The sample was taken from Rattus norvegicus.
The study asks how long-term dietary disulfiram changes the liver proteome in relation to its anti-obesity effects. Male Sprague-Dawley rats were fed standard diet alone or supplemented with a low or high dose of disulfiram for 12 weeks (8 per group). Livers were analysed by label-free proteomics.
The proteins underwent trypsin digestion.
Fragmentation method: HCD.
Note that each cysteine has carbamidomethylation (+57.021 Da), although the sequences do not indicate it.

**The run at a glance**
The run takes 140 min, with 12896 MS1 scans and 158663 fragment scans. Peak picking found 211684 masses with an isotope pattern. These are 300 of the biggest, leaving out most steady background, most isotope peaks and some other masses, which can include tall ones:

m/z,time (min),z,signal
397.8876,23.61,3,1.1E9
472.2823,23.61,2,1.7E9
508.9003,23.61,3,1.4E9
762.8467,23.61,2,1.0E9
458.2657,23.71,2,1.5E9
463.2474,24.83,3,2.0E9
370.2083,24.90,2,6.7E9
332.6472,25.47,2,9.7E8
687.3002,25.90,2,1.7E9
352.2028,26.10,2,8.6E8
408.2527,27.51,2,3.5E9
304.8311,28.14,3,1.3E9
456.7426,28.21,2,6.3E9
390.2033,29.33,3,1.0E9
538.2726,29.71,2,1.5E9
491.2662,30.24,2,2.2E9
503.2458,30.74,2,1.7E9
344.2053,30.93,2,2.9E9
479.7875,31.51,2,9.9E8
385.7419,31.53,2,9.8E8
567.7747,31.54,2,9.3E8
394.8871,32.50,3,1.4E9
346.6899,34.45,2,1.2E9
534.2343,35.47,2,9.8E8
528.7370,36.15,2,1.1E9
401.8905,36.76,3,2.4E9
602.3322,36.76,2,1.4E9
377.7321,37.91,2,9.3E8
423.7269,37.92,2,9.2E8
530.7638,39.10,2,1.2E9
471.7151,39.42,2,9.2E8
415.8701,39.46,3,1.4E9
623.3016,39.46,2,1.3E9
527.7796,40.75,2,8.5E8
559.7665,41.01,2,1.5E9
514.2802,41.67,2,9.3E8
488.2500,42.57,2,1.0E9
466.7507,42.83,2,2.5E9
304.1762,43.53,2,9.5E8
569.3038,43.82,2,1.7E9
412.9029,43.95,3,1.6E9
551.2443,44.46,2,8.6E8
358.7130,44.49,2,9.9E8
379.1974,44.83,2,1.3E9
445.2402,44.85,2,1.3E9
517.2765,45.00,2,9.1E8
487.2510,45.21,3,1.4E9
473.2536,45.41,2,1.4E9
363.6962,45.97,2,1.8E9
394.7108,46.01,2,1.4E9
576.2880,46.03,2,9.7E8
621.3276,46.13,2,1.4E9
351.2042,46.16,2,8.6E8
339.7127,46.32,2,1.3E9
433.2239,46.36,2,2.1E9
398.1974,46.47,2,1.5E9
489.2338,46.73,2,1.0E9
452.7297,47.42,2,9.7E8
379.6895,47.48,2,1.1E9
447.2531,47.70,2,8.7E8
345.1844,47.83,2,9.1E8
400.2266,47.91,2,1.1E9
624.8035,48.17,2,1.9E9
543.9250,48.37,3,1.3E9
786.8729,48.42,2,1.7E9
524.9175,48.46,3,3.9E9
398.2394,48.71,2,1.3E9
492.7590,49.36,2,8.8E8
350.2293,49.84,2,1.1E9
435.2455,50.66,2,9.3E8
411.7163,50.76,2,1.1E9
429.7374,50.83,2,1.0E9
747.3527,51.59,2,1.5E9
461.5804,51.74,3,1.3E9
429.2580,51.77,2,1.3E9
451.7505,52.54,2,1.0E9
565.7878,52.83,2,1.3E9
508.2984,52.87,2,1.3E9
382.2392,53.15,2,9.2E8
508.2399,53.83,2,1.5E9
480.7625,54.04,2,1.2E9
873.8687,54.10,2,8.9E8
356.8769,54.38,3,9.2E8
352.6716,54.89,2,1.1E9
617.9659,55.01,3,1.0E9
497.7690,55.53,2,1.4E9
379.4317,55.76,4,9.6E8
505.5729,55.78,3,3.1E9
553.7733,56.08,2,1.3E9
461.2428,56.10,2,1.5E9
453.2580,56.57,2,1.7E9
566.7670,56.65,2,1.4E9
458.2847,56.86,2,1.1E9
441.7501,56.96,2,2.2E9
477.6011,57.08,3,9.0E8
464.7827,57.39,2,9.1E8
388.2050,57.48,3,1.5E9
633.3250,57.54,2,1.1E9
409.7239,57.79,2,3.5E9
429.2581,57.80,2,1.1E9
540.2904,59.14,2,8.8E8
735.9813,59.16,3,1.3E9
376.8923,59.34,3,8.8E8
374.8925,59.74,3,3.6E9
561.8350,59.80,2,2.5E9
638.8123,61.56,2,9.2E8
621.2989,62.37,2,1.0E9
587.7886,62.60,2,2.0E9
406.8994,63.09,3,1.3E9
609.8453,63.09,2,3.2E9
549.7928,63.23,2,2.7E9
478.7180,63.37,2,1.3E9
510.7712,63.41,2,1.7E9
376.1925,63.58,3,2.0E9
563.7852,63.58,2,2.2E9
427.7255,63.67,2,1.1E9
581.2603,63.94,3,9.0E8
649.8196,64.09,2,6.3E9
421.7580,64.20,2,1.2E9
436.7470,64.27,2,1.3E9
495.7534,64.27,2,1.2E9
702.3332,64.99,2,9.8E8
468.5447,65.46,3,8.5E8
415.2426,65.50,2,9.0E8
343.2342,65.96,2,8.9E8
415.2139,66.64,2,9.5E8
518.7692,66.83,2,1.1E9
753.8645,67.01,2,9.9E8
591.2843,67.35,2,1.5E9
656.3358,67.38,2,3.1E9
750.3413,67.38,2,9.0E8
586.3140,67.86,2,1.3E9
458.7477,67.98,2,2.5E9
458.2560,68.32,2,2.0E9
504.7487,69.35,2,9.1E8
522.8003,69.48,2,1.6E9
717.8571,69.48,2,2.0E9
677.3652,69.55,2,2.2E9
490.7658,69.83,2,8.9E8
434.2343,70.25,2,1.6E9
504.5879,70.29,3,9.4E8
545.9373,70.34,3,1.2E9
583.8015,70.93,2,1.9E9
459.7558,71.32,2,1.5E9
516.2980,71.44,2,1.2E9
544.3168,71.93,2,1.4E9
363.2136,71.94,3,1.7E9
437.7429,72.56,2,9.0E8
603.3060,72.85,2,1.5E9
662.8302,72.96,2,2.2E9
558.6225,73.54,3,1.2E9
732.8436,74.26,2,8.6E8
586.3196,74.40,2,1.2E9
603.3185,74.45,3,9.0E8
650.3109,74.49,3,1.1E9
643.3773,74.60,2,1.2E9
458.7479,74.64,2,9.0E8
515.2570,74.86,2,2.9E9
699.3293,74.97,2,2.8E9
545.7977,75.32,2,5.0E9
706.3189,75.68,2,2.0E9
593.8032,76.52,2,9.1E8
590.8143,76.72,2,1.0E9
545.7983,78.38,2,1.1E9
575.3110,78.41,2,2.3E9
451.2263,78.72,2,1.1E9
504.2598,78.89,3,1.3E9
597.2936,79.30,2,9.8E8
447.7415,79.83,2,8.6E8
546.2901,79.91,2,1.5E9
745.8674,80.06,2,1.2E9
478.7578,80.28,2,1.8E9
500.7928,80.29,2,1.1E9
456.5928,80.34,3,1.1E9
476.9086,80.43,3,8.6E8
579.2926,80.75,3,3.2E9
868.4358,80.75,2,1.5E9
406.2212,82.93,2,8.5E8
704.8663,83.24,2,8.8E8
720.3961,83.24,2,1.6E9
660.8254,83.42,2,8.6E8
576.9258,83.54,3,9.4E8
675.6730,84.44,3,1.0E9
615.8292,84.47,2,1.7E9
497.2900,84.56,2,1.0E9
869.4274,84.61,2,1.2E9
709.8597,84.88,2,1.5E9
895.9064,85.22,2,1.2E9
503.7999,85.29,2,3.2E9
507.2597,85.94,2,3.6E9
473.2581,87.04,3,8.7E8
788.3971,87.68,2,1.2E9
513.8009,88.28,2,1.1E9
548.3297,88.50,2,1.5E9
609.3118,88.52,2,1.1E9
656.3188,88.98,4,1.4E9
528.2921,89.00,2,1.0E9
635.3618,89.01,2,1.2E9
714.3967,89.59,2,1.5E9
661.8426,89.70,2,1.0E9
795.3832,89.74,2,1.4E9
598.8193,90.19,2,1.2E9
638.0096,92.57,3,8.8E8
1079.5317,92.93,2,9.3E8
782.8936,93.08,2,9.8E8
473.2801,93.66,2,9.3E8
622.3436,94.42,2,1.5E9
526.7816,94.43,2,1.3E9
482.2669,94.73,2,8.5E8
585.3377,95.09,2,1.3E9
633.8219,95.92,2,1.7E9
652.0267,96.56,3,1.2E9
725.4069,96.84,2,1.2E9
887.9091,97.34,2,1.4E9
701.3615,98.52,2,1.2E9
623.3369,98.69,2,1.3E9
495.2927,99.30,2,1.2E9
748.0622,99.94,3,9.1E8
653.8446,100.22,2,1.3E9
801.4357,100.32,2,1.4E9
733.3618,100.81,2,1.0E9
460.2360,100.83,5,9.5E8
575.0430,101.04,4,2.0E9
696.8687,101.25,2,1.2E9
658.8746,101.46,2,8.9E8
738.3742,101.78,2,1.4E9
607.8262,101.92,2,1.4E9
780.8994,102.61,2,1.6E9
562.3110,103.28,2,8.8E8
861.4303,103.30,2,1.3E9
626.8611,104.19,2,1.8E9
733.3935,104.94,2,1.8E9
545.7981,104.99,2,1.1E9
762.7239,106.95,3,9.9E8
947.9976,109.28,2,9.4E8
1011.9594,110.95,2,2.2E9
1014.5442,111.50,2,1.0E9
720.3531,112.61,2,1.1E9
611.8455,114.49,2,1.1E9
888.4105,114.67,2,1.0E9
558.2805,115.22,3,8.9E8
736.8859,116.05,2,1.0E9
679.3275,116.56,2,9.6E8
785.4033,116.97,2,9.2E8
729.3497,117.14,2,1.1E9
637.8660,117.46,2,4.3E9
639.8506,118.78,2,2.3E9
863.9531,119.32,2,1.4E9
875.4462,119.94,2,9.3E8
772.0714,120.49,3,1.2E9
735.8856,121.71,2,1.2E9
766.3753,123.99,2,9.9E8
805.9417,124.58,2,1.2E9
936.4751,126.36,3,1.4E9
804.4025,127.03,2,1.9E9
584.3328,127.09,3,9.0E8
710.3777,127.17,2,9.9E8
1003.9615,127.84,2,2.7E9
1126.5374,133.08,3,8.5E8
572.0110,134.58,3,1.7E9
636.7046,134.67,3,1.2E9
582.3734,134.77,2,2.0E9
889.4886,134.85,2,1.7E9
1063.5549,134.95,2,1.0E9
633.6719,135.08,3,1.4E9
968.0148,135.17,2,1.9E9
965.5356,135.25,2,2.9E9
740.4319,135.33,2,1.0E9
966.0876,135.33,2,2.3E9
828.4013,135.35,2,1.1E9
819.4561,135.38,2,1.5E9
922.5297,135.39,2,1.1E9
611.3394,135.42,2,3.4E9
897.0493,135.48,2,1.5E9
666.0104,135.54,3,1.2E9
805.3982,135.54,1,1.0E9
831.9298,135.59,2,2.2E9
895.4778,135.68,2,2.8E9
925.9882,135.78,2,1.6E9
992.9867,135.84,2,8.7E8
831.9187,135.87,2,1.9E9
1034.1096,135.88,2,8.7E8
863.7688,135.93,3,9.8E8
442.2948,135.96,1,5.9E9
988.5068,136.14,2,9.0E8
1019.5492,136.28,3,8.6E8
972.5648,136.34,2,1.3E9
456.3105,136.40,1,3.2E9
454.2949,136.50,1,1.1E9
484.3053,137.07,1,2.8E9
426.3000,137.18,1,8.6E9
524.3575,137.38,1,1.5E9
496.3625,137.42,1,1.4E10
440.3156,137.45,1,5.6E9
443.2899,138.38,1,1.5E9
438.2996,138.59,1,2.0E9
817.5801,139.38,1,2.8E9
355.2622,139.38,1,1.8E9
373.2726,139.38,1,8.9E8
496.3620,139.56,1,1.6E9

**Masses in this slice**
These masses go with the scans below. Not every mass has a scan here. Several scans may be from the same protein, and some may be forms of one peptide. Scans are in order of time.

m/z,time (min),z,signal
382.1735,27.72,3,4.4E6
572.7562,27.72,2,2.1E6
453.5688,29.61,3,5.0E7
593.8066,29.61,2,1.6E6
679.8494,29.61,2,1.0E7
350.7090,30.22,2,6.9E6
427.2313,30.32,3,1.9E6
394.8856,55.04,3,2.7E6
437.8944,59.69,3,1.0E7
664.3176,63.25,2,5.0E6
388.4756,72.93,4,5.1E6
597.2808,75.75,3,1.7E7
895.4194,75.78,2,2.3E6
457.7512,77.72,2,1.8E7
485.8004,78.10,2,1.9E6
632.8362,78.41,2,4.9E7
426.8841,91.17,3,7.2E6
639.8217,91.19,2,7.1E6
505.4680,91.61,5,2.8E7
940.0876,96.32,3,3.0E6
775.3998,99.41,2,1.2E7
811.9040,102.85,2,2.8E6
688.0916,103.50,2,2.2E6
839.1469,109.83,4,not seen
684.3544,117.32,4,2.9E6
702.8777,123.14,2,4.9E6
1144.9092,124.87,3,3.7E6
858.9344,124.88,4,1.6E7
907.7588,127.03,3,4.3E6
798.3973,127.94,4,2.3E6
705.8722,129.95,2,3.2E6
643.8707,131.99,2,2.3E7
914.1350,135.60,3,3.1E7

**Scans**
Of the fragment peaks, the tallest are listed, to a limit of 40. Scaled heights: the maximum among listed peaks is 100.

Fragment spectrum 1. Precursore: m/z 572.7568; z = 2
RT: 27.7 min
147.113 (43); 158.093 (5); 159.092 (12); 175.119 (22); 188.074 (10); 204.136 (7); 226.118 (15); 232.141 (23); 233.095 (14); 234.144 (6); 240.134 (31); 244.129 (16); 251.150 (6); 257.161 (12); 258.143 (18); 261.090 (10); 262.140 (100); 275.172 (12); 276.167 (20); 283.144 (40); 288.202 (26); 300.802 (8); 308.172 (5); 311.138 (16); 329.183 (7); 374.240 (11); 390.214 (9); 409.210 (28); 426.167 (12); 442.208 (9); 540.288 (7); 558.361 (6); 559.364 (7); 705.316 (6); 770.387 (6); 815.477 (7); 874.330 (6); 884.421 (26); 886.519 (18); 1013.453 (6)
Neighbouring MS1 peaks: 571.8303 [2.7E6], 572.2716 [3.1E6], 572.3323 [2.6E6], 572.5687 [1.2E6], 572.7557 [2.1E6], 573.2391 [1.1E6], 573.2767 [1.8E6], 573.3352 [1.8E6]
What each peak is:
175.119: y1 +R
288.202: y2 +L
540.288: y4 +HD
884.421: y8
261.090: b2 +ME
158.093: y1-NH3
233.095: a2
Rank 1: MEGGTEHDLR
Estimated probability: 99%

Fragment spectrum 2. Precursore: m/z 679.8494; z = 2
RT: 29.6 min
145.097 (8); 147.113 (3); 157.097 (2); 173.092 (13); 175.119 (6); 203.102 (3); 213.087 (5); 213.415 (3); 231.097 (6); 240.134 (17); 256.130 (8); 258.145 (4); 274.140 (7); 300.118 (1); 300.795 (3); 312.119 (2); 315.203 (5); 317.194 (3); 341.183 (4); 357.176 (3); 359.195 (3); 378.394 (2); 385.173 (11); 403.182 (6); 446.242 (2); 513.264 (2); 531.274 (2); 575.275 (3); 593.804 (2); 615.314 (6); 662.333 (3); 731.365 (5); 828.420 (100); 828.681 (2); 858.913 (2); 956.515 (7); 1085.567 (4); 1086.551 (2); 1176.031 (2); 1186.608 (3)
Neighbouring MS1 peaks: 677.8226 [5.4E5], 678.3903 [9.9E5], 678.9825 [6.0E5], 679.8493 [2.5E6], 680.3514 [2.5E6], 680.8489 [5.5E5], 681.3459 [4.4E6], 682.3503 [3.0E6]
What each peak is:
175.119: y1 +R
317.194: y3 +AA
446.242: y4 +E
575.275: y5 +E
731.365: y7 +GV
828.420: y8 +P
956.515: y9 +K
1085.567: y10 +E
1186.608: y11 +T
593.804: y11 2+
173.092: b2 +TA
274.140: b3 +T
403.182: b4 +E
531.274: b5 +K
357.176: y7-H2O 2+
256.130: b3-H2O
385.173: b4-H2O
513.264: b5-H2O
145.097: a2
157.097: internal GV
203.102: internal TE-CO
213.087: internal TE-H2O
231.097: internal TE
240.134: internal EK-H2O
258.145: internal EK
341.183: internal TEK-H2O
359.195: internal TEK
Rank 1: TATEKPGVEEAAR
Estimated probability: 99%

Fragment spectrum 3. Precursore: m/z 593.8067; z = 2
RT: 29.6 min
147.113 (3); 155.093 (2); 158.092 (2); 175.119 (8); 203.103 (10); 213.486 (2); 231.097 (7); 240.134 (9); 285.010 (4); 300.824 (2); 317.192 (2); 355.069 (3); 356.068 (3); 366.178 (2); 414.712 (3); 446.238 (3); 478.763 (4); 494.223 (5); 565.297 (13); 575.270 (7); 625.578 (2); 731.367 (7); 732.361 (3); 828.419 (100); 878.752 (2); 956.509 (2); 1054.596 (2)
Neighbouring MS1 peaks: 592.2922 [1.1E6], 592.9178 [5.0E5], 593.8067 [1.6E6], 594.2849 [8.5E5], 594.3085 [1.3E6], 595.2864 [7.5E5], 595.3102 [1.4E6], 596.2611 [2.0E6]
Relative to scan 2, the neutral mass is about 172.09 Da lighter. The two peak together, so the shorter may have broken off the longer in the ion source. The peaks in common include scan 2's y1, y3, y4, y5, y7, y8 and y9. Shifted by that mass: that scan's b4 to 231.097 (b2 here).
What each peak is:
175.119: y1 +R
317.192: y3 +AA
446.238: y4 +E
575.270: y5 +E
731.367: y7 +GV
828.419: y8 +P
414.712: y8 2+
956.509: y9 +K
478.763: y9 2+
231.097: b2 +TE
158.092: y1-NH3
203.103: a2
Rank 1: TEKPGVEEAAR
Estimated probability: 99%

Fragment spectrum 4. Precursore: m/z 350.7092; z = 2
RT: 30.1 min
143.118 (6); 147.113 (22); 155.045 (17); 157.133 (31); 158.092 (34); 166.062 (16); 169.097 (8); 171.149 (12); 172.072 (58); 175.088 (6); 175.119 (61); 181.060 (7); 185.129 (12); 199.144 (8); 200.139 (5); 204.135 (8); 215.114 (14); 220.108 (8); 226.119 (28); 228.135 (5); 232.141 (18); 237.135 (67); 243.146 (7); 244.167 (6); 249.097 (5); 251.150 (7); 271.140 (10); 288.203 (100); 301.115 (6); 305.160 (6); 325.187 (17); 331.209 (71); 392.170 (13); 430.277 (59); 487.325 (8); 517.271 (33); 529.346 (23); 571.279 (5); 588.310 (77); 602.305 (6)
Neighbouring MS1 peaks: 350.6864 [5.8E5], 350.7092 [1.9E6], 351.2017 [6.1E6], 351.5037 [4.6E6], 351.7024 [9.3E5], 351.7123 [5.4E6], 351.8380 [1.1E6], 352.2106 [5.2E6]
What each peak is:
175.119: y1 +R
232.141: y2 +G
331.209: y3 +V
430.277: y4 +V
529.346: y5 +V
172.072: b2 +GN
271.140: b3 +V
158.092: y1-NH3
215.114: y2-NH3
155.045: b2-NH3
243.146: a3
171.149: internal VV-CO
199.144: internal VV
Rank 1: GNVVVGR
Estimated probability: 99%

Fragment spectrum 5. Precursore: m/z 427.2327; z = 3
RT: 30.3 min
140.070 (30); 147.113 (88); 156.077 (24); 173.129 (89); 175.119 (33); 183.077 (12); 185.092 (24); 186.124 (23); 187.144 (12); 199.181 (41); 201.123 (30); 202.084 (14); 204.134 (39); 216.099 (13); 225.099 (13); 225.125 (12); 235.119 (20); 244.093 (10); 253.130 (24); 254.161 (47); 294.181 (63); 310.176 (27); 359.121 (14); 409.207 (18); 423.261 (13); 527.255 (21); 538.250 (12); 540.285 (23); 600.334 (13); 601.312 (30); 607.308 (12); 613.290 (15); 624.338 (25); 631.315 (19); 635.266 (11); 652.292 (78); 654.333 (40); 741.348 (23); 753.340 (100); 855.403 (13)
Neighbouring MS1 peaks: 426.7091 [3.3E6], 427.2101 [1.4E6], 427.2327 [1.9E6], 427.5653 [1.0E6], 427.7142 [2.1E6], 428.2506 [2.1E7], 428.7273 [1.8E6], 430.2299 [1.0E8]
What each peak is:
175.119: y1 +R
631.315: y5
855.403: y7 +SH
527.255: y9 2+ +PT
199.181: a2
Rank 1: IIPTSHQEAQR
Estimated probability: 90%

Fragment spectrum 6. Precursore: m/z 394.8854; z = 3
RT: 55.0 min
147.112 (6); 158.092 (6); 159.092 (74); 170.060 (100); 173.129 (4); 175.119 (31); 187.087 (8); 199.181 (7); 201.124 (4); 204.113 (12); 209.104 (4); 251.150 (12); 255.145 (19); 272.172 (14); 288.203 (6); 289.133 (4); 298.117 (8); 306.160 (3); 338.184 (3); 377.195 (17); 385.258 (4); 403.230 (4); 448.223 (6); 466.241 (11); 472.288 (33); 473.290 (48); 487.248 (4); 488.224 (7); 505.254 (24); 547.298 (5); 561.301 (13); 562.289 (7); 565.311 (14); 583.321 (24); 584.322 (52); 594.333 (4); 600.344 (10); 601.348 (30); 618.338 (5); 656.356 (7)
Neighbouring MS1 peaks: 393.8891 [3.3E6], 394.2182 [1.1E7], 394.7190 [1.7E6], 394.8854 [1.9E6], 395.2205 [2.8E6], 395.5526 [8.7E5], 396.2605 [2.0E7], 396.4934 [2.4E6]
What each peak is:
175.119: y1 +R
306.160: y2 +M
377.195: y3 +A
505.254: y4 +Q
618.338: y5 +L
251.150: b2 +LH
338.184: b3 +S
466.241: b4 +Q
565.311: b5 +V
158.092: y1-NH3
289.133: y2-NH3
487.248: y4-H2O
488.224: y4-NH3
448.223: b4-H2O
547.298: b5-H2O
Rank 1: LHSQVLQAMR
Estimated probability: 99%

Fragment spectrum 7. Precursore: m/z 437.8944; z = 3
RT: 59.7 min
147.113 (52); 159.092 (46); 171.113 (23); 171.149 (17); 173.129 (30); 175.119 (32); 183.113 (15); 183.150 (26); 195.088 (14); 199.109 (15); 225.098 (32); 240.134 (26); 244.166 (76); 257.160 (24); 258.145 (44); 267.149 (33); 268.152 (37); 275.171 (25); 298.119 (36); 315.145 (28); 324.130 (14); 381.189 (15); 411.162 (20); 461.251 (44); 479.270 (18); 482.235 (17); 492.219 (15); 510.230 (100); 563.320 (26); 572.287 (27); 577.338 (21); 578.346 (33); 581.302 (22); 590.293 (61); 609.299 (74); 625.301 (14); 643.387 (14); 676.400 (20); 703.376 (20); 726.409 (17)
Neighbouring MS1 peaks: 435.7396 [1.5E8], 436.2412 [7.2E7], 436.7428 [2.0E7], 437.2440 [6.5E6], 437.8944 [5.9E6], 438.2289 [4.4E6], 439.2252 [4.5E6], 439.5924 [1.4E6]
What each peak is:
147.113: y1 +K
275.171: y2 +Q
461.251: y3 +W
590.293: y4 +E
703.376: y5 +L
381.189: b4
510.230: b5 +E
609.299: b6 +V
257.160: y2-H2O
258.145: y2-NH3
572.287: y4-H2O
492.219: b5-H2O
482.235: a5
581.302: a6
195.088: internal HG
225.098: internal SH
315.145: internal WQ
324.130: internal HGE
411.162: internal SHGE
159.092: imm. W
Rank 1: VSHGEVLEWQK
Estimated probability: 99%

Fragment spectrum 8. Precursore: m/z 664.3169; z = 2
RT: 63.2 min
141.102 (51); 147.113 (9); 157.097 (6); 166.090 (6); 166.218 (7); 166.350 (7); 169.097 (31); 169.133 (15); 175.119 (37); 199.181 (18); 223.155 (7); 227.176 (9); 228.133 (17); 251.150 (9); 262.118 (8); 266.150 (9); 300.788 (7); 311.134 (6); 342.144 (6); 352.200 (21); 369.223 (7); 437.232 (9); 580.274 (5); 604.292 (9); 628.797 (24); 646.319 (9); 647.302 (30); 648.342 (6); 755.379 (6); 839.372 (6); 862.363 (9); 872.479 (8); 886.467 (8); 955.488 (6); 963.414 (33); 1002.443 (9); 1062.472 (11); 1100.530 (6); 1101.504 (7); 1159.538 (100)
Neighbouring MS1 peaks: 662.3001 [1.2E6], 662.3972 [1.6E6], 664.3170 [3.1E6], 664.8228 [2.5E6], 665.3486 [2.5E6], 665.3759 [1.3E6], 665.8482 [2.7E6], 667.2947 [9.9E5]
What each peak is:
175.119: y1 +R
604.292: y4 +EWN
862.363: y6 +EE
963.414: y7 +T
1062.472: y8 +V
1159.538: y9 +P
580.274: y9 2+
628.797: y10 2+ +P
169.097: b2 +AP
266.150: b3 +P
141.102: a2
Rank 1: APPVTEEEWNR
Estimated probability: 99%

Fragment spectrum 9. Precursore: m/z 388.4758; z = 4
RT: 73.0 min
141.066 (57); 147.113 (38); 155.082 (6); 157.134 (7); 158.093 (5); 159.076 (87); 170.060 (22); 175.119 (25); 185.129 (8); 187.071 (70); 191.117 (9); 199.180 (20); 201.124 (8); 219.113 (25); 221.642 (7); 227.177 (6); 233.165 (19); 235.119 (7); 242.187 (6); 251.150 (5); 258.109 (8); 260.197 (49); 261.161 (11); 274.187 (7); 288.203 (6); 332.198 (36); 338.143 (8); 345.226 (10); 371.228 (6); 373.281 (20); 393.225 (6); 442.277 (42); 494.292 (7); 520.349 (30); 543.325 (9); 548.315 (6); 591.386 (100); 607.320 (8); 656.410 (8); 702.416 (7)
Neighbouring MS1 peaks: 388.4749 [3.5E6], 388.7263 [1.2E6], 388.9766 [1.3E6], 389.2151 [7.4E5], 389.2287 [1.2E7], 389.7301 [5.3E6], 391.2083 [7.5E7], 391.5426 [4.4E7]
What each peak is:
175.119: y1 +R
288.203: y2 +I
345.226: y3 +G
442.277: y4 +P
221.642: y4 2+
543.325: y5 +T
656.410: y6 +L
494.292: y9 2+ +PPH
227.177: b2 +LL
158.093: y1-NH3
199.180: a2
Rank 1: LLAEHPPHLTPGIR
Estimated probability: 99%

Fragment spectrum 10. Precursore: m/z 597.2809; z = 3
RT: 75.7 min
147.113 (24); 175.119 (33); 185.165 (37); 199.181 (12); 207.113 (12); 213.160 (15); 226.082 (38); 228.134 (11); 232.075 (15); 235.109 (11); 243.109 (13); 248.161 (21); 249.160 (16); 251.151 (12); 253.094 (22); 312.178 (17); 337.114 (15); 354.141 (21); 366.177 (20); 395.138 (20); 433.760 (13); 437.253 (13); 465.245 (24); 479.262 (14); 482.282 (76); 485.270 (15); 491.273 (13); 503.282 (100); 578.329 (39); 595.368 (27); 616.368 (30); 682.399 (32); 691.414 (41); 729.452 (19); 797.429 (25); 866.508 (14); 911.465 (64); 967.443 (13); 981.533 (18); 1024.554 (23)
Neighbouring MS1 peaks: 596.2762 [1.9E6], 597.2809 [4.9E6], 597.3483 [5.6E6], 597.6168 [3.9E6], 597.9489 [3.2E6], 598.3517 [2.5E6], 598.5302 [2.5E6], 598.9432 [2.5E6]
What each peak is:
175.119: y1 +R
312.178: y2 +H
482.282: y4 +GL
595.368: y5 +I
682.399: y6 +S
797.429: y7 +D
911.465: y8 +N
1024.554: y9 +I
226.082: b2-H2O
354.141: b3-H2O
395.138: internal CAY
Rank 1: ENQCAYINDSIGLHR
Estimated probability: 99%

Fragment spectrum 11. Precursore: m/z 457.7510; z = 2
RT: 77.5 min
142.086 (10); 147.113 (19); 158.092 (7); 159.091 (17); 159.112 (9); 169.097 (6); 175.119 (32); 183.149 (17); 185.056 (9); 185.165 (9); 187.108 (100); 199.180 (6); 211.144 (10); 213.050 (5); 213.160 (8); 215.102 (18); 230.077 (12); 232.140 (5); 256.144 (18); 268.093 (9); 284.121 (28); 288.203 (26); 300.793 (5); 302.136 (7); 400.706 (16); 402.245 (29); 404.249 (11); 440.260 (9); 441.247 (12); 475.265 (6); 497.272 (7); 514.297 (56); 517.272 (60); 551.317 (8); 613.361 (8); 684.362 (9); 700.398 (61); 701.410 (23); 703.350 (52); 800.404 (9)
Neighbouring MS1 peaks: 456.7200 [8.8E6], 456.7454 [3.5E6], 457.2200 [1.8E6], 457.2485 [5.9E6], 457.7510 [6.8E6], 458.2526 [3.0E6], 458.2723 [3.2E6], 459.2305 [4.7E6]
What each peak is:
175.119: y1 +R
288.203: y2 +L
514.297: y4 +PE
613.361: y5 +V
700.398: y6 +S
215.102: b2 +DV
302.136: b3 +S
158.092: y1-NH3
497.272: y4-NH3
284.121: b3-H2O
187.108: a2
Rank 1: DVSVPELR
Estimated probability: 99%

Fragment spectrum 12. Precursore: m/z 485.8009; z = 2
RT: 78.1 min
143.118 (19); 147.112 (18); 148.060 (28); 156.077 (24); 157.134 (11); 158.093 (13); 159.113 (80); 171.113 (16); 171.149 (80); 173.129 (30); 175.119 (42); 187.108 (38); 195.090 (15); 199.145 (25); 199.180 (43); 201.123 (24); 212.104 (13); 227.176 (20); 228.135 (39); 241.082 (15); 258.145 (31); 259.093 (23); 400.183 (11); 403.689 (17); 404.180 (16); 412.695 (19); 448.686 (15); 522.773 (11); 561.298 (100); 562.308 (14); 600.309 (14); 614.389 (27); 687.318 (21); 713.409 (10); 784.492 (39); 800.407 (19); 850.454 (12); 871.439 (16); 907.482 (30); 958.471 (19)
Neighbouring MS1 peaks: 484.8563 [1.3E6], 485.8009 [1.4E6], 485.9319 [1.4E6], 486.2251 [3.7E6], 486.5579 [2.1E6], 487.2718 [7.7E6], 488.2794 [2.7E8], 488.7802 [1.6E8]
What each peak is:
147.112: y1 +K
614.389: y6
784.492: y8 +AV
187.108: b2 +SV
258.145: b3 +A
159.113: a2
Rank 1: SVAVSGPLLK
Estimated probability: 90%

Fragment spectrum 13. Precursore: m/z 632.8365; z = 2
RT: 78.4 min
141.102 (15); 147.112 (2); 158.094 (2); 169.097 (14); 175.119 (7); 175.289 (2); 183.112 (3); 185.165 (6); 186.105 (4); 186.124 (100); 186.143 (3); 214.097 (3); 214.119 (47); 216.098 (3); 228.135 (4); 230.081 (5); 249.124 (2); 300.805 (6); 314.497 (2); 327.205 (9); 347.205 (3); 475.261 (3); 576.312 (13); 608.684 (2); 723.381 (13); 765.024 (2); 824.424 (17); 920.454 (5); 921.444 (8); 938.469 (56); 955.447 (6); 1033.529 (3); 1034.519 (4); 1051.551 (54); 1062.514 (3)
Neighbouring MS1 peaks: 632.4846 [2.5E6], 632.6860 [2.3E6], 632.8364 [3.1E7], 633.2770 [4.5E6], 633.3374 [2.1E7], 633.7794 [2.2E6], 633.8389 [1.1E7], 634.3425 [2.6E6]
What each peak is:
175.119: y1 +R
347.205: y3 +TA
475.261: y4 +Q
576.312: y5 +T
723.381: y6 +F
824.424: y7 +T
938.469: y8 +N
1051.551: y9 +I
214.119: b2 +NV
327.205: b3 +I
158.094: y1-NH3
920.454: y8-H2O
921.444: y8-NH3
1033.529: y9-H2O
1034.519: y9-NH3
186.124: a2
216.098: internal NT
228.135: internal IN
249.124: internal TF
Rank 1: NVINTFTQTAR
Estimated probability: 99%

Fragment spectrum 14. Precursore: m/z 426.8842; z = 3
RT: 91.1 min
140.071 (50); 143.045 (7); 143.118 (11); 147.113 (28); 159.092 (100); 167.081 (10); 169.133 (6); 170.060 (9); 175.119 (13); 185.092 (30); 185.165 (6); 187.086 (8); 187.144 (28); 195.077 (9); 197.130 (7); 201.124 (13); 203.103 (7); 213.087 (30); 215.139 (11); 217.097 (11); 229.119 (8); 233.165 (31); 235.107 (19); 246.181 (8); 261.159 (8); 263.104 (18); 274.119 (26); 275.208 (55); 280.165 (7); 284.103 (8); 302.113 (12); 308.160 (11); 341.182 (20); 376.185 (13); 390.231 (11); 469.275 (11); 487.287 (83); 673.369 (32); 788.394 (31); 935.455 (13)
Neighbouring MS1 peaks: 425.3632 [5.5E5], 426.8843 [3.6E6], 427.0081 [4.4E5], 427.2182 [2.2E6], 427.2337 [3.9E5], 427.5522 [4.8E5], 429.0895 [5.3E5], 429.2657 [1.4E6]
What each peak is:
147.113: y1 +K
275.208: y2 +K
390.231: y3 +D
487.287: y4 +P
673.369: y5 +W
788.394: y6 +D
935.455: y7 +F
469.275: y4-H2O
213.087: b2-H2O
203.103: a2
187.144: internal TL-CO
197.130: internal TL-H2O
215.139: internal TL
233.165: internal LF-CO
235.107: internal FD-CO
261.159: internal LF
263.104: internal FD
274.119: internal DW-CO
302.113: internal DW
341.182: internal PDK
376.185: internal LFD
159.092: imm. W
Rank 1: ETLFDWPDKK
Estimated probability: 99%

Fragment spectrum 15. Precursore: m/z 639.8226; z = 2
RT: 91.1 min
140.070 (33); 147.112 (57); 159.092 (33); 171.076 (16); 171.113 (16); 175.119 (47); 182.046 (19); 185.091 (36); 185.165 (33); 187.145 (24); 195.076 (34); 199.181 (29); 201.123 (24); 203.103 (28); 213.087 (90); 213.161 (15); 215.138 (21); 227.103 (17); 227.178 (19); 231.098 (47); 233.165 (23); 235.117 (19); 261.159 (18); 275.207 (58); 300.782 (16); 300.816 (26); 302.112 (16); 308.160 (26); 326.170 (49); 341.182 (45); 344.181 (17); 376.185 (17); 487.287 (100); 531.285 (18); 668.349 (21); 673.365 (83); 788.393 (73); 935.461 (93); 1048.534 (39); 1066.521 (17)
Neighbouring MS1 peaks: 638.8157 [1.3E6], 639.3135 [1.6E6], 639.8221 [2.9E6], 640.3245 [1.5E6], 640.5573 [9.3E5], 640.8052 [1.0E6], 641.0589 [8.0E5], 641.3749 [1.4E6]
The same neutral mass as scan 14, at another charge and at about the same time. Shared peaks include that scan's y1, y2, y4, y5, y6 and y7.
What each peak is:
147.112: y1 +K
275.207: y2 +K
487.287: y4 +PD
673.365: y5 +W
788.393: y6 +D
935.461: y7 +F
231.098: b2 +ET
344.181: b3 +L
213.087: b2-H2O
326.170: b3-H2O
203.103: a2
187.145: internal TL-CO
215.138: internal TL
233.165: internal LF-CO
261.159: internal LF
302.112: internal DW
341.182: internal PDK
376.185: internal LFD
159.092: imm. W
Rank 1: ETLFDWPDKK
Estimated probability: 99%

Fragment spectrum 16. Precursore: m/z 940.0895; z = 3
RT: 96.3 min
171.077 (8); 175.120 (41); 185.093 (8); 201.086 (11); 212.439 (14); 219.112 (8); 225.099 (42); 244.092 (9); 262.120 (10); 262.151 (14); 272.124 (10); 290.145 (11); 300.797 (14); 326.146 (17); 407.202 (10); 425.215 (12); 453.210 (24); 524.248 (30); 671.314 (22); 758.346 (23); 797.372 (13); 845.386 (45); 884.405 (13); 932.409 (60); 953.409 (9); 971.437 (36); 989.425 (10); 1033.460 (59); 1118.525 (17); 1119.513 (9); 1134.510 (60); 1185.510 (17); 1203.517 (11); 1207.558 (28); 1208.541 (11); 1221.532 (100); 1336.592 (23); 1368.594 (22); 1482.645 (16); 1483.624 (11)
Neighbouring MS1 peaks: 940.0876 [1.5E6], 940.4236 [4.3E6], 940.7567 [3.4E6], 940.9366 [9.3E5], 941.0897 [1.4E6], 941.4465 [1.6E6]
What each peak is:
175.120: y1 +R
290.145: y2 +D
453.210: y3 +Y
524.248: y4 +A
671.314: y5 +F
758.346: y6 +S
845.386: y7 +S
932.409: y8 +S
1033.460: y9 +T
1134.510: y10 +T
1221.532: y11 +S
1368.594: y12 +F
1482.645: y13 +N
225.099: b2 +SH
326.146: b3 +T
425.215: b4 +V
1207.558: b12
1336.592: b13 +E
1203.517: y11-H2O
407.202: b4-H2O
797.372: b8-H2O
884.405: b9-H2O
971.437: b10-H2O
1118.525: b11-H2O
201.086: internal AE
219.112: internal FA
244.092: internal EN
262.120: internal NF
Rank 1: SHTVTTTSSSFAENFSTTSSSFAYDR
Estimated probability: 99%

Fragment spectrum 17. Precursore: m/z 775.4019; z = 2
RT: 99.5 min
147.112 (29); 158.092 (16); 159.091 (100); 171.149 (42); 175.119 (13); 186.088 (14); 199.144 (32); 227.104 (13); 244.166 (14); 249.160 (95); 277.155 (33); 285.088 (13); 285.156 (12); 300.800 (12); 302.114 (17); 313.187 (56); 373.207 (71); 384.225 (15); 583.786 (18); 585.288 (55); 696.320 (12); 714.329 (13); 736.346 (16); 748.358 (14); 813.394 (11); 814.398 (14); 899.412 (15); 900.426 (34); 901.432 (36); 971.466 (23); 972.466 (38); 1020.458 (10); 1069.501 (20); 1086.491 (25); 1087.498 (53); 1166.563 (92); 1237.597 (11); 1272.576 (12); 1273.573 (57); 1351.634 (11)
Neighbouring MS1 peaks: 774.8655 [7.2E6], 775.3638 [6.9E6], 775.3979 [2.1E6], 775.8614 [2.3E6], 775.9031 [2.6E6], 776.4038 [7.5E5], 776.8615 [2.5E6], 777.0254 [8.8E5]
What each peak is:
147.112: y1 +K
736.346: y6
899.412: y7 +Y
1069.501: y9 +GL
1166.563: y10 +P
583.786: y10 2+
1237.597: y11 +A
1351.634: y12 +N
199.144: b2 +VV
313.187: b3 +N
384.225: b4 +A
171.149: a2
285.156: internal VNA
159.091: imm. W
Rank 1: VVNAPGLYCSGWVK
Estimated probability: 90%
Further peaks fit a co-eluting peptide: YLWDASVEPDPEK (2+, m/z 774.86): b2 277.155, y3 373.207, y5 585.288, y6 714.329, y7 813.394, y8 900.426, y9 971.466, y10 1086.491, y11 1272.576, b11 1273.573

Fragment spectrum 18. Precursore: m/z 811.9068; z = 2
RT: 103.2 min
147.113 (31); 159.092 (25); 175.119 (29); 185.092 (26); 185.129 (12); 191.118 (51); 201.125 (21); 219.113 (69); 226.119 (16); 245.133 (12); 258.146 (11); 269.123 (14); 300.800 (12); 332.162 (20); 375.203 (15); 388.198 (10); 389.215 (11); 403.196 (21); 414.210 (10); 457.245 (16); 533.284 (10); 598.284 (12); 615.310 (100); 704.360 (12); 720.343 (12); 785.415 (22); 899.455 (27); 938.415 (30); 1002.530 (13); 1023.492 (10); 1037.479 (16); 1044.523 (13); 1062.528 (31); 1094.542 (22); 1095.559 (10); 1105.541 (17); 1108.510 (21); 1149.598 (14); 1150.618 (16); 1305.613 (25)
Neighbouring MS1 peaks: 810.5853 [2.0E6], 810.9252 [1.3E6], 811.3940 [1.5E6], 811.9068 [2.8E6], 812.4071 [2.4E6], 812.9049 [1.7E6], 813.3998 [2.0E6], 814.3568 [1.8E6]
What each peak is:
147.113: y1 +K
389.215: y3 +NQ
615.310: y5 +PE
785.415: y7 +GL
899.455: y8 +N
1062.528: y9 +Y
1305.613: y11 +GW
219.113: b2 +AF
375.203: b4 +VG
1105.541: b10
258.146: y2-NH3
598.284: y5-NH3
1044.523: y9-H2O
191.118: a2
159.092: imm. W
Rank 1: AFVGWYNGLPENQK
Estimated probability: 90%

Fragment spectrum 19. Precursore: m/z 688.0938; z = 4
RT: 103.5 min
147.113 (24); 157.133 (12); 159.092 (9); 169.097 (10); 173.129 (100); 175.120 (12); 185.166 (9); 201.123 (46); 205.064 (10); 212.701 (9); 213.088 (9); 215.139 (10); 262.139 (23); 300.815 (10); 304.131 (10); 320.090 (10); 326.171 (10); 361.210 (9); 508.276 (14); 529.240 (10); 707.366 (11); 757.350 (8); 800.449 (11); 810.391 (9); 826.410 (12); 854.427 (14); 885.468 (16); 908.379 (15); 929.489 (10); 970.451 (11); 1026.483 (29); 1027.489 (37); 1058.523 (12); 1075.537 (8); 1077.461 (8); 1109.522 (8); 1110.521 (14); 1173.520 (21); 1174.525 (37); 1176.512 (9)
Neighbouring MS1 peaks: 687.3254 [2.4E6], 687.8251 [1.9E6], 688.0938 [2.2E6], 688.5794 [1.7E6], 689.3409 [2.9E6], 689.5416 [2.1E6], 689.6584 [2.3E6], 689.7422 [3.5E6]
What each peak is: no assignments
Rank 1: no reliable match

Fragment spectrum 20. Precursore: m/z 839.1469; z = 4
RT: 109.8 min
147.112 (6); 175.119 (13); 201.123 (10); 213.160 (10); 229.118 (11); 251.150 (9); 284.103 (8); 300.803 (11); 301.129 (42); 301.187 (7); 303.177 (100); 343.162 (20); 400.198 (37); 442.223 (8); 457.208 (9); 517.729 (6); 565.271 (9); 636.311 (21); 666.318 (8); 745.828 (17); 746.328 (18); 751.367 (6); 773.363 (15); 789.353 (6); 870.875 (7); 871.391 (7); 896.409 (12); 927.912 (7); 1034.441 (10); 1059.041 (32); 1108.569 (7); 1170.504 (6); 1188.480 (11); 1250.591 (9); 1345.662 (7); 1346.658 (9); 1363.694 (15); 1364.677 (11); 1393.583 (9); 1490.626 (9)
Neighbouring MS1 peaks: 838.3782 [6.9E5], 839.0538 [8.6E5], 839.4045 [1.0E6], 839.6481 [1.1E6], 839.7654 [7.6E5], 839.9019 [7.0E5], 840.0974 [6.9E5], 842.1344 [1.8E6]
What each peak is:
175.119: y1 +R
303.177: y2 +Q
565.271: y4 +FD
636.311: y5 +A
773.363: y6 +H
1034.441: y8 +TC
517.729: y8 2+
1393.583: y11 +PFD
1490.626: y12 +P
745.828: y12 2+
789.353: y13 2+ +S
870.875: y14 2+ +Y
229.118: b2 +VE
343.162: b3 +N
442.223: b4 +V
666.318: b6 +SH
896.409: b8 +TE
1250.591: b12
1363.694: b13 +L
400.198: y3-H2O
1345.662: b13-H2O
1346.658: b13-NH3
201.123: a2
251.150: internal LH
457.208: internal PPFD
746.328: y12 2+ iso1
Rank 1: VENVSHTEPAVSLHLYSPPFDTCHAFDQR
Estimated probability: 99%

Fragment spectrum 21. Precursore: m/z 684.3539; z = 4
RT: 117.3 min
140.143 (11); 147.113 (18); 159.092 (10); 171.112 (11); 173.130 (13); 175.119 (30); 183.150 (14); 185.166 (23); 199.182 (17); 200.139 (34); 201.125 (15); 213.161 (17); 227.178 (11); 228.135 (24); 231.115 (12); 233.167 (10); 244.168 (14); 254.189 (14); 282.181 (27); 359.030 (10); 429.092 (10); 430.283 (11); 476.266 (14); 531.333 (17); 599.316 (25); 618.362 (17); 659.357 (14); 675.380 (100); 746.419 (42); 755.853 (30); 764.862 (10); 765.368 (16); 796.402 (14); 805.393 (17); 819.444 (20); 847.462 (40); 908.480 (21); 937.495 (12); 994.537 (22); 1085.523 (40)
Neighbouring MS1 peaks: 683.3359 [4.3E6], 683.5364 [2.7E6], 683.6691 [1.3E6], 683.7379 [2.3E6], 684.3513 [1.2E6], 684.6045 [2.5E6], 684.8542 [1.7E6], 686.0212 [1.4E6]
What each peak is:
175.119: y1 +R
430.283: y4 +AAL
531.333: y5 +T
618.362: y6 +S
675.380: y7 +G
746.419: y8 +A
847.462: y9 +T
994.537: y10 +F
213.161: b2 +VL
937.495: b8
764.862: b13 2+
755.853: b13-H2O 2+
805.393: b14-H2O 2+
185.166: a2
765.368: b13 2+ iso1
Rank 1: VLTHFHTTPEDYSVIFTAGSTAALR
Estimated probability: 90%

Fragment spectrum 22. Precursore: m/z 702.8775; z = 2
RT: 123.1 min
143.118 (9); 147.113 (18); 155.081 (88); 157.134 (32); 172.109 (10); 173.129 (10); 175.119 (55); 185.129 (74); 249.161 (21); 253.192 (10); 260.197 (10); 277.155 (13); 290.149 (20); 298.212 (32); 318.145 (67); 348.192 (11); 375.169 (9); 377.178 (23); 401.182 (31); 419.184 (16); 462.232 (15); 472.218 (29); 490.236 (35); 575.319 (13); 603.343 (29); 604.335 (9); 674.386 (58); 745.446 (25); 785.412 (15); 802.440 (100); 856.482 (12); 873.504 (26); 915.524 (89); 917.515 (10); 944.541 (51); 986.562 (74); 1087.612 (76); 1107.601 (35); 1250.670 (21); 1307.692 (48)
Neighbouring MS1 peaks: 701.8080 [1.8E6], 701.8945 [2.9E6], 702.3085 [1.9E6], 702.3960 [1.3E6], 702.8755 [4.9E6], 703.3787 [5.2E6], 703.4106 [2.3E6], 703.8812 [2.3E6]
What each peak is:
175.119: y1 +R
290.149: y2 +D
377.178: y3 +S
603.343: y5 +LL
674.386: y6 +A
802.440: y7 +Q
915.524: y8 +I
986.562: y9 +A
1087.612: y10 +T
1250.670: y11 +Y
1307.692: y12 +G
155.081: b2 +PG
318.145: b3 +Y
490.236: b5 +TA
785.412: y7-NH3
401.182: b4-H2O
472.218: b5-H2O
462.232: a5
157.134: internal AI-CO
185.129: internal AI
298.212: internal ALL
Rank 1: PGYTAIQALLSDR
Estimated probability: 99%

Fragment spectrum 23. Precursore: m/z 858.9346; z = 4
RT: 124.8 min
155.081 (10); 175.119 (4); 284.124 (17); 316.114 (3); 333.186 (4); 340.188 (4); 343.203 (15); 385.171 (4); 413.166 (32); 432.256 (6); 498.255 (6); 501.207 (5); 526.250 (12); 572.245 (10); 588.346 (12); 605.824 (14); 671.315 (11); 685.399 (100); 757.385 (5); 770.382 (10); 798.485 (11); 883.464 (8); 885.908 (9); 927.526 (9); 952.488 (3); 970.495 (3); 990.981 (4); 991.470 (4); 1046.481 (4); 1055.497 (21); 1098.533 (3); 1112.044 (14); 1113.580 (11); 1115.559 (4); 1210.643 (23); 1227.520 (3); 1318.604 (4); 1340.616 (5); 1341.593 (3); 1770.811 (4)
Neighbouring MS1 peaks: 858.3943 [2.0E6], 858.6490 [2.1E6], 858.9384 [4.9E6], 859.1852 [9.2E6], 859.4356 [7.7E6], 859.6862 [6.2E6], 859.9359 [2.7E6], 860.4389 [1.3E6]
What each peak is:
175.119: y1 +R
333.186: y3 +SA
432.256: y4 +V
588.346: y6 +GV
685.399: y7 +P
343.203: y7 2+
798.485: y8 +L
927.526: y9 +E
1113.580: y11 +GE
1210.643: y12 +P
605.824: y12 2+
501.207: b4
572.245: b5 +A
671.315: b6 +V
770.382: b7 +V
883.464: b8 +L
970.495: b9 +S
1770.811: b16
885.908: b16 2+
990.981: b18 2+ +PL
1055.497: b19 2+ +E
1112.044: b20 2+ +I
952.488: b9-H2O
1115.559: b10-H2O
1046.481: b19-H2O 2+
155.081: internal PG
284.124: internal PGE
316.114: internal AED
340.188: internal PLE
413.166: internal PGEE
526.250: internal PGEEL
Rank 1: EAYHAVVLSYGAEDHQPLEIPGEELPGVVSAR
Estimated probability: 99%

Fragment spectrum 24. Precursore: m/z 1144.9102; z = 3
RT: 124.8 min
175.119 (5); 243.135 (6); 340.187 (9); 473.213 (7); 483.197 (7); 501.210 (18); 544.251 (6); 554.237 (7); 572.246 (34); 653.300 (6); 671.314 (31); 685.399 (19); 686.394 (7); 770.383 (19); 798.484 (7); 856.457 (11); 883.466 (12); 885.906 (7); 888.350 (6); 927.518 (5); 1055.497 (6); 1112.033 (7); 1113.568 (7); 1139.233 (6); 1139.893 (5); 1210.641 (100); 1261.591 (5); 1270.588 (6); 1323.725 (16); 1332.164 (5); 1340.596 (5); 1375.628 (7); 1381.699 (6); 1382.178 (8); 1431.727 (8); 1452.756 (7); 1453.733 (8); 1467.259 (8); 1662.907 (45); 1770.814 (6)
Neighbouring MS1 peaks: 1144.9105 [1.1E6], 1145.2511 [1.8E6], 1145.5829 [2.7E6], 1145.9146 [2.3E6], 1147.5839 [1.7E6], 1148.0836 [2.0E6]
Same neutral mass as scan 23, in a different charge state and at about the same time. The peaks in common include scan 23's b16 2+, b19 2+, b20 2+, y1, y7, y8, y9 and y12.
What each peak is:
175.119: y1 +R
685.399: y7
798.484: y8 +L
927.518: y9 +E
1210.641: y12 +PGE
1323.725: y13 +I
1452.756: y14 +E
1662.907: y16 +PL
1332.164: y25 2+
1381.699: y26 2+ +V
501.210: b4
572.246: b5 +A
671.314: b6 +V
770.383: b7 +V
883.466: b8 +L
1770.814: b16
885.906: b16 2+
1055.497: b19 2+ +PLE
1112.033: b20 2+ +I
483.197: b4-H2O
554.237: b5-H2O
653.300: b6-H2O
473.213: a4
544.251: a5
1139.233: precursor-NH3 3+
243.135: internal LE
340.187: internal PLE
Rank 1: EAYHAVVLSYGAEDHQPLEIPGEELPGVVSAR
Estimated probability: 90%

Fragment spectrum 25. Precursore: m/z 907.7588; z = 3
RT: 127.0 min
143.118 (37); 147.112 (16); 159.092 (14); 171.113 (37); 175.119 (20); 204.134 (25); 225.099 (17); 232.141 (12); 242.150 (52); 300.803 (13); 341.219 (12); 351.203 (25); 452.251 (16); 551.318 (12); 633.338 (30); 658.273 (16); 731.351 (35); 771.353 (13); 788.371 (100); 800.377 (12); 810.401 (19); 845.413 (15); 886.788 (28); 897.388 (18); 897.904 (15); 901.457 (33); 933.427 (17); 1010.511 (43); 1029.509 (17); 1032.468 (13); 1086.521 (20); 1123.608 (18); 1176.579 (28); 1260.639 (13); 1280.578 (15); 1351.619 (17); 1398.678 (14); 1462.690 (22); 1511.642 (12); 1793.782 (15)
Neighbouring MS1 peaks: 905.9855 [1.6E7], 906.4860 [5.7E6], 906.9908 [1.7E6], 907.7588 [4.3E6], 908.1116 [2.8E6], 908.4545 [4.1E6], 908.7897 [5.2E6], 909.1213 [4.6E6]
What each peak is:
175.119: y1 +R
232.141: y2 +G
658.273: y5 +CHE
771.353: y6 +L
1032.468: y8 +NF
1280.578: y10 +TF
1351.619: y11 +A
1511.642: y12 +C
1793.782: y15 +PNA
897.388: y15 2+
171.113: b2 +GI
242.150: b3 +A
341.219: b4 +V
452.251: b5-H2O
143.118: a2
Rank 1: GIAVEIQDTPNACATFNFLCHEGR picked at isotope +1
Estimated probability: 99%

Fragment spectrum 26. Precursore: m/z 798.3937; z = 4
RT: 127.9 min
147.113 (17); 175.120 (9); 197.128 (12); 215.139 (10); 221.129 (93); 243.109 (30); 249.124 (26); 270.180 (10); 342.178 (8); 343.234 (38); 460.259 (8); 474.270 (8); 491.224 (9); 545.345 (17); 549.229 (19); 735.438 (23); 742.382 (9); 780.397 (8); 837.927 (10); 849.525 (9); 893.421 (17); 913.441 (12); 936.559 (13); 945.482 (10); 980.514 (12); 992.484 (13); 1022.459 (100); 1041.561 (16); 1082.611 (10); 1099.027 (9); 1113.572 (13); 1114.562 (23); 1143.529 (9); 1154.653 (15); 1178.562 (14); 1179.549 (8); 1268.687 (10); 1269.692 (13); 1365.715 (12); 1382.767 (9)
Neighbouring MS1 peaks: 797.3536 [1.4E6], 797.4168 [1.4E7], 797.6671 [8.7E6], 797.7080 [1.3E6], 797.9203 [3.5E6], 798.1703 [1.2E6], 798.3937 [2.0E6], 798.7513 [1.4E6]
What each peak is:
147.113: y1 +K
837.927: y15 2+
893.421: b8
992.484: b9 +V
Rank 1: KLFCSADAVCFDVDSTVIREEGIDELAK picked at isotope +3
Estimated probability: 60%

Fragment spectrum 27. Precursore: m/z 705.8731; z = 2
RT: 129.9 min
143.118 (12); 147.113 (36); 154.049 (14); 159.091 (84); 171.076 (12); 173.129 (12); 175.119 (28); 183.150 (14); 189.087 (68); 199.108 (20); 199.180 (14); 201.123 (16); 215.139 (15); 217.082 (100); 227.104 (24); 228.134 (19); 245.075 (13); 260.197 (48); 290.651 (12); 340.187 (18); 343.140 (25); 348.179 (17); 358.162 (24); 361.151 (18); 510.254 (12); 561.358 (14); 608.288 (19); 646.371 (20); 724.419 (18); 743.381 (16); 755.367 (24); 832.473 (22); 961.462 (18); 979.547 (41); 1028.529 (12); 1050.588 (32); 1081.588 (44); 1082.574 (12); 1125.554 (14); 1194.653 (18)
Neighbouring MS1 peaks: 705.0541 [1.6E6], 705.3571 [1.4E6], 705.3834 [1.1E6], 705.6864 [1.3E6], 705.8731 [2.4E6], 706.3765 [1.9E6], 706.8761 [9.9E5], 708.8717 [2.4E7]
What each peak is:
147.113: y1 +K
260.197: y2 +L
646.371: y6
832.473: y8 +SV
979.547: y9 +F
1050.588: y10 +A
361.151: b3 +SSW
343.140: b3-H2O
159.091: imm. W
Rank 1: SSWAFSVSLGELK
Estimated probability: 90%

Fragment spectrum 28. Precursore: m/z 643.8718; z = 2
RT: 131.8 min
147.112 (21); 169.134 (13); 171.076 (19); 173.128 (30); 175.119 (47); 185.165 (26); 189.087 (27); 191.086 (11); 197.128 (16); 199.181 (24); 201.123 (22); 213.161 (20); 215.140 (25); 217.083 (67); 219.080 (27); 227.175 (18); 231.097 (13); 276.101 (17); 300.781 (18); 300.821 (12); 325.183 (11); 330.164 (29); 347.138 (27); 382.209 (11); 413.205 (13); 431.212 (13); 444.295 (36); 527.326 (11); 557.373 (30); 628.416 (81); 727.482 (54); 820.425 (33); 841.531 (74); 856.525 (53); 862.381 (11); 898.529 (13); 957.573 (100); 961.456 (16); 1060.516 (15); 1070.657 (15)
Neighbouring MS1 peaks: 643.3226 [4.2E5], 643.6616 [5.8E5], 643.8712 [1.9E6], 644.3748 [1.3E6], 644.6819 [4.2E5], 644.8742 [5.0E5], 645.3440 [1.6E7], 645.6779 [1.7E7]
What each peak is:
175.119: y1 +R
444.295: y4 +GVL
557.373: y5 +L
628.416: y6 +A
727.482: y7 +V
856.525: y8 +E
957.573: y9 +T
1070.657: y10 +I
217.083: b2 +TD
330.164: b3 +I
431.212: b4 +T
527.326: y10-NH3 2+
413.205: b4-H2O
189.087: a2
185.165: internal VL-CO
197.128: internal IT-H2O
213.161: internal VL
215.140: internal IT
231.097: internal TE
Rank 1: TDITEVALGVLR
Estimated probability: 99%

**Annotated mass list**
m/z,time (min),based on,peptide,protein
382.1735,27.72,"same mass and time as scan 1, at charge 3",MEGGTEHDLR,Srrt
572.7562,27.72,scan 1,MEGGTEHDLR,Srrt
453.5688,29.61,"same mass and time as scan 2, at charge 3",TATEKPGVEEAAR,Fdxr
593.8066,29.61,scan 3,TEKPGVEEAAR,Fdxr
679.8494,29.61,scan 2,TATEKPGVEEAAR,Fdxr
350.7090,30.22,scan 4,GNVVVGR,Fdxr
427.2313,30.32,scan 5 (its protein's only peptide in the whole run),IIPTSHQEAQR,Card6 (rests on one peptide)
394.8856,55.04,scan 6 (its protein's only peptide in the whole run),LHSQVLQAMR,Ndufaf3 (rests on one peptide)
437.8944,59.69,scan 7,VSHGEVLEWQK,Srrt
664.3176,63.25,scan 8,APPVTEEEWNR,Tbc1d17
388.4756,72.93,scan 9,LLAEHPPHLTPGIR,Psph
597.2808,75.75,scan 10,ENQCAYINDSIGLHR,Cdo1
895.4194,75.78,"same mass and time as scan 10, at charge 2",ENQCAYINDSIGLHR,Cdo1
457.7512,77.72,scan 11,DVSVPELR,Fdxr
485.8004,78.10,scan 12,SVAVSGPLLK,Pnpla7
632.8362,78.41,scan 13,NVINTFTQTAR,Fdxr
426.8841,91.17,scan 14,ETLFDWPDKK,Cdo1
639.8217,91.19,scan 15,ETLFDWPDKK,Cdo1
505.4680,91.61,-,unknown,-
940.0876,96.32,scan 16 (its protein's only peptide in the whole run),SHTVTTTSSSFAENFSTTSSSFAYDR,Cmtm8 (rests on one peptide)
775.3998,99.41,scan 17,VVNAPGLYCSGWVK,Fdxr
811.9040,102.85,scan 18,AFVGWYNGLPENQK,Fdxr
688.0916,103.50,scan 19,unknown,-
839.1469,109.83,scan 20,VENVSHTEPAVSLHLYSPPFDTCHAFDQR,Cdo1
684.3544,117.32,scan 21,VLTHFHTTPEDYSVIFTAGSTAALR,Mocos
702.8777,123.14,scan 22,PGYTAIQALLSDR,Fdxr
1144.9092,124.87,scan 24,EAYHAVVLSYGAEDHQPLEIPGEELPGVVSAR,Fdxr
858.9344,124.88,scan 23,EAYHAVVLSYGAEDHQPLEIPGEELPGVVSAR,Fdxr
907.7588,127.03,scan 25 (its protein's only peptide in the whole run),GIAVEIQDTPNACATFNFLCHEGR picked at isotope +1,Ndufaf3 (rests on one peptide)
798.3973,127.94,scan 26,KLFCSADAVCFDVDSTVIREEGIDELAK picked at isotope +3 (uncertain),"Psph, if the peptide is right"
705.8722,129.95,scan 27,SSWAFSVSLGELK,Tbc1d17
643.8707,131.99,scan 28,TDITEVALGVLR,Fdxr
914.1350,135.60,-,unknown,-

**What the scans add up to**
- Scans 1 and 7: 2 peptides of Arsenite-resistance protein 2 (Srrt, A0A8I6AM26). These scans cover residues 257-266 and 653-663 of its 874 residues.
- Scans 2, 3, 4, 11, 13, 17, 18, 22, 23, 24 and 28: 10 peptides of NADPH:adrenodoxin oxidoreductase, mitochondrial (Fdxr, P56522). These scans cover residues 94-104, 112-172, 208-219, 286-298, 390-403 and 439-451 of its 494 residues.
- Scans 6 and 25: 2 peptides of NADH dehydrogenase [ubiquinone] 1 alpha subcomplex assembly factor 3 (Ndufaf3, O08776). These scans cover residues 127-136 and 139-162 of its 185 residues.
- Scans 8 and 27: 2 peptides of TBC1 domain family member 17 (Tbc1d17, A6JAS9). These scans cover residues 115-127 and 279-289 of its 646 residues.
- Scans 10, 14, 15 and 20: 3 peptides of Cysteine dioxygenase type 1 (Cdo1, P21816). These scans cover residues 104-113 and 127-170 of its 200 residues.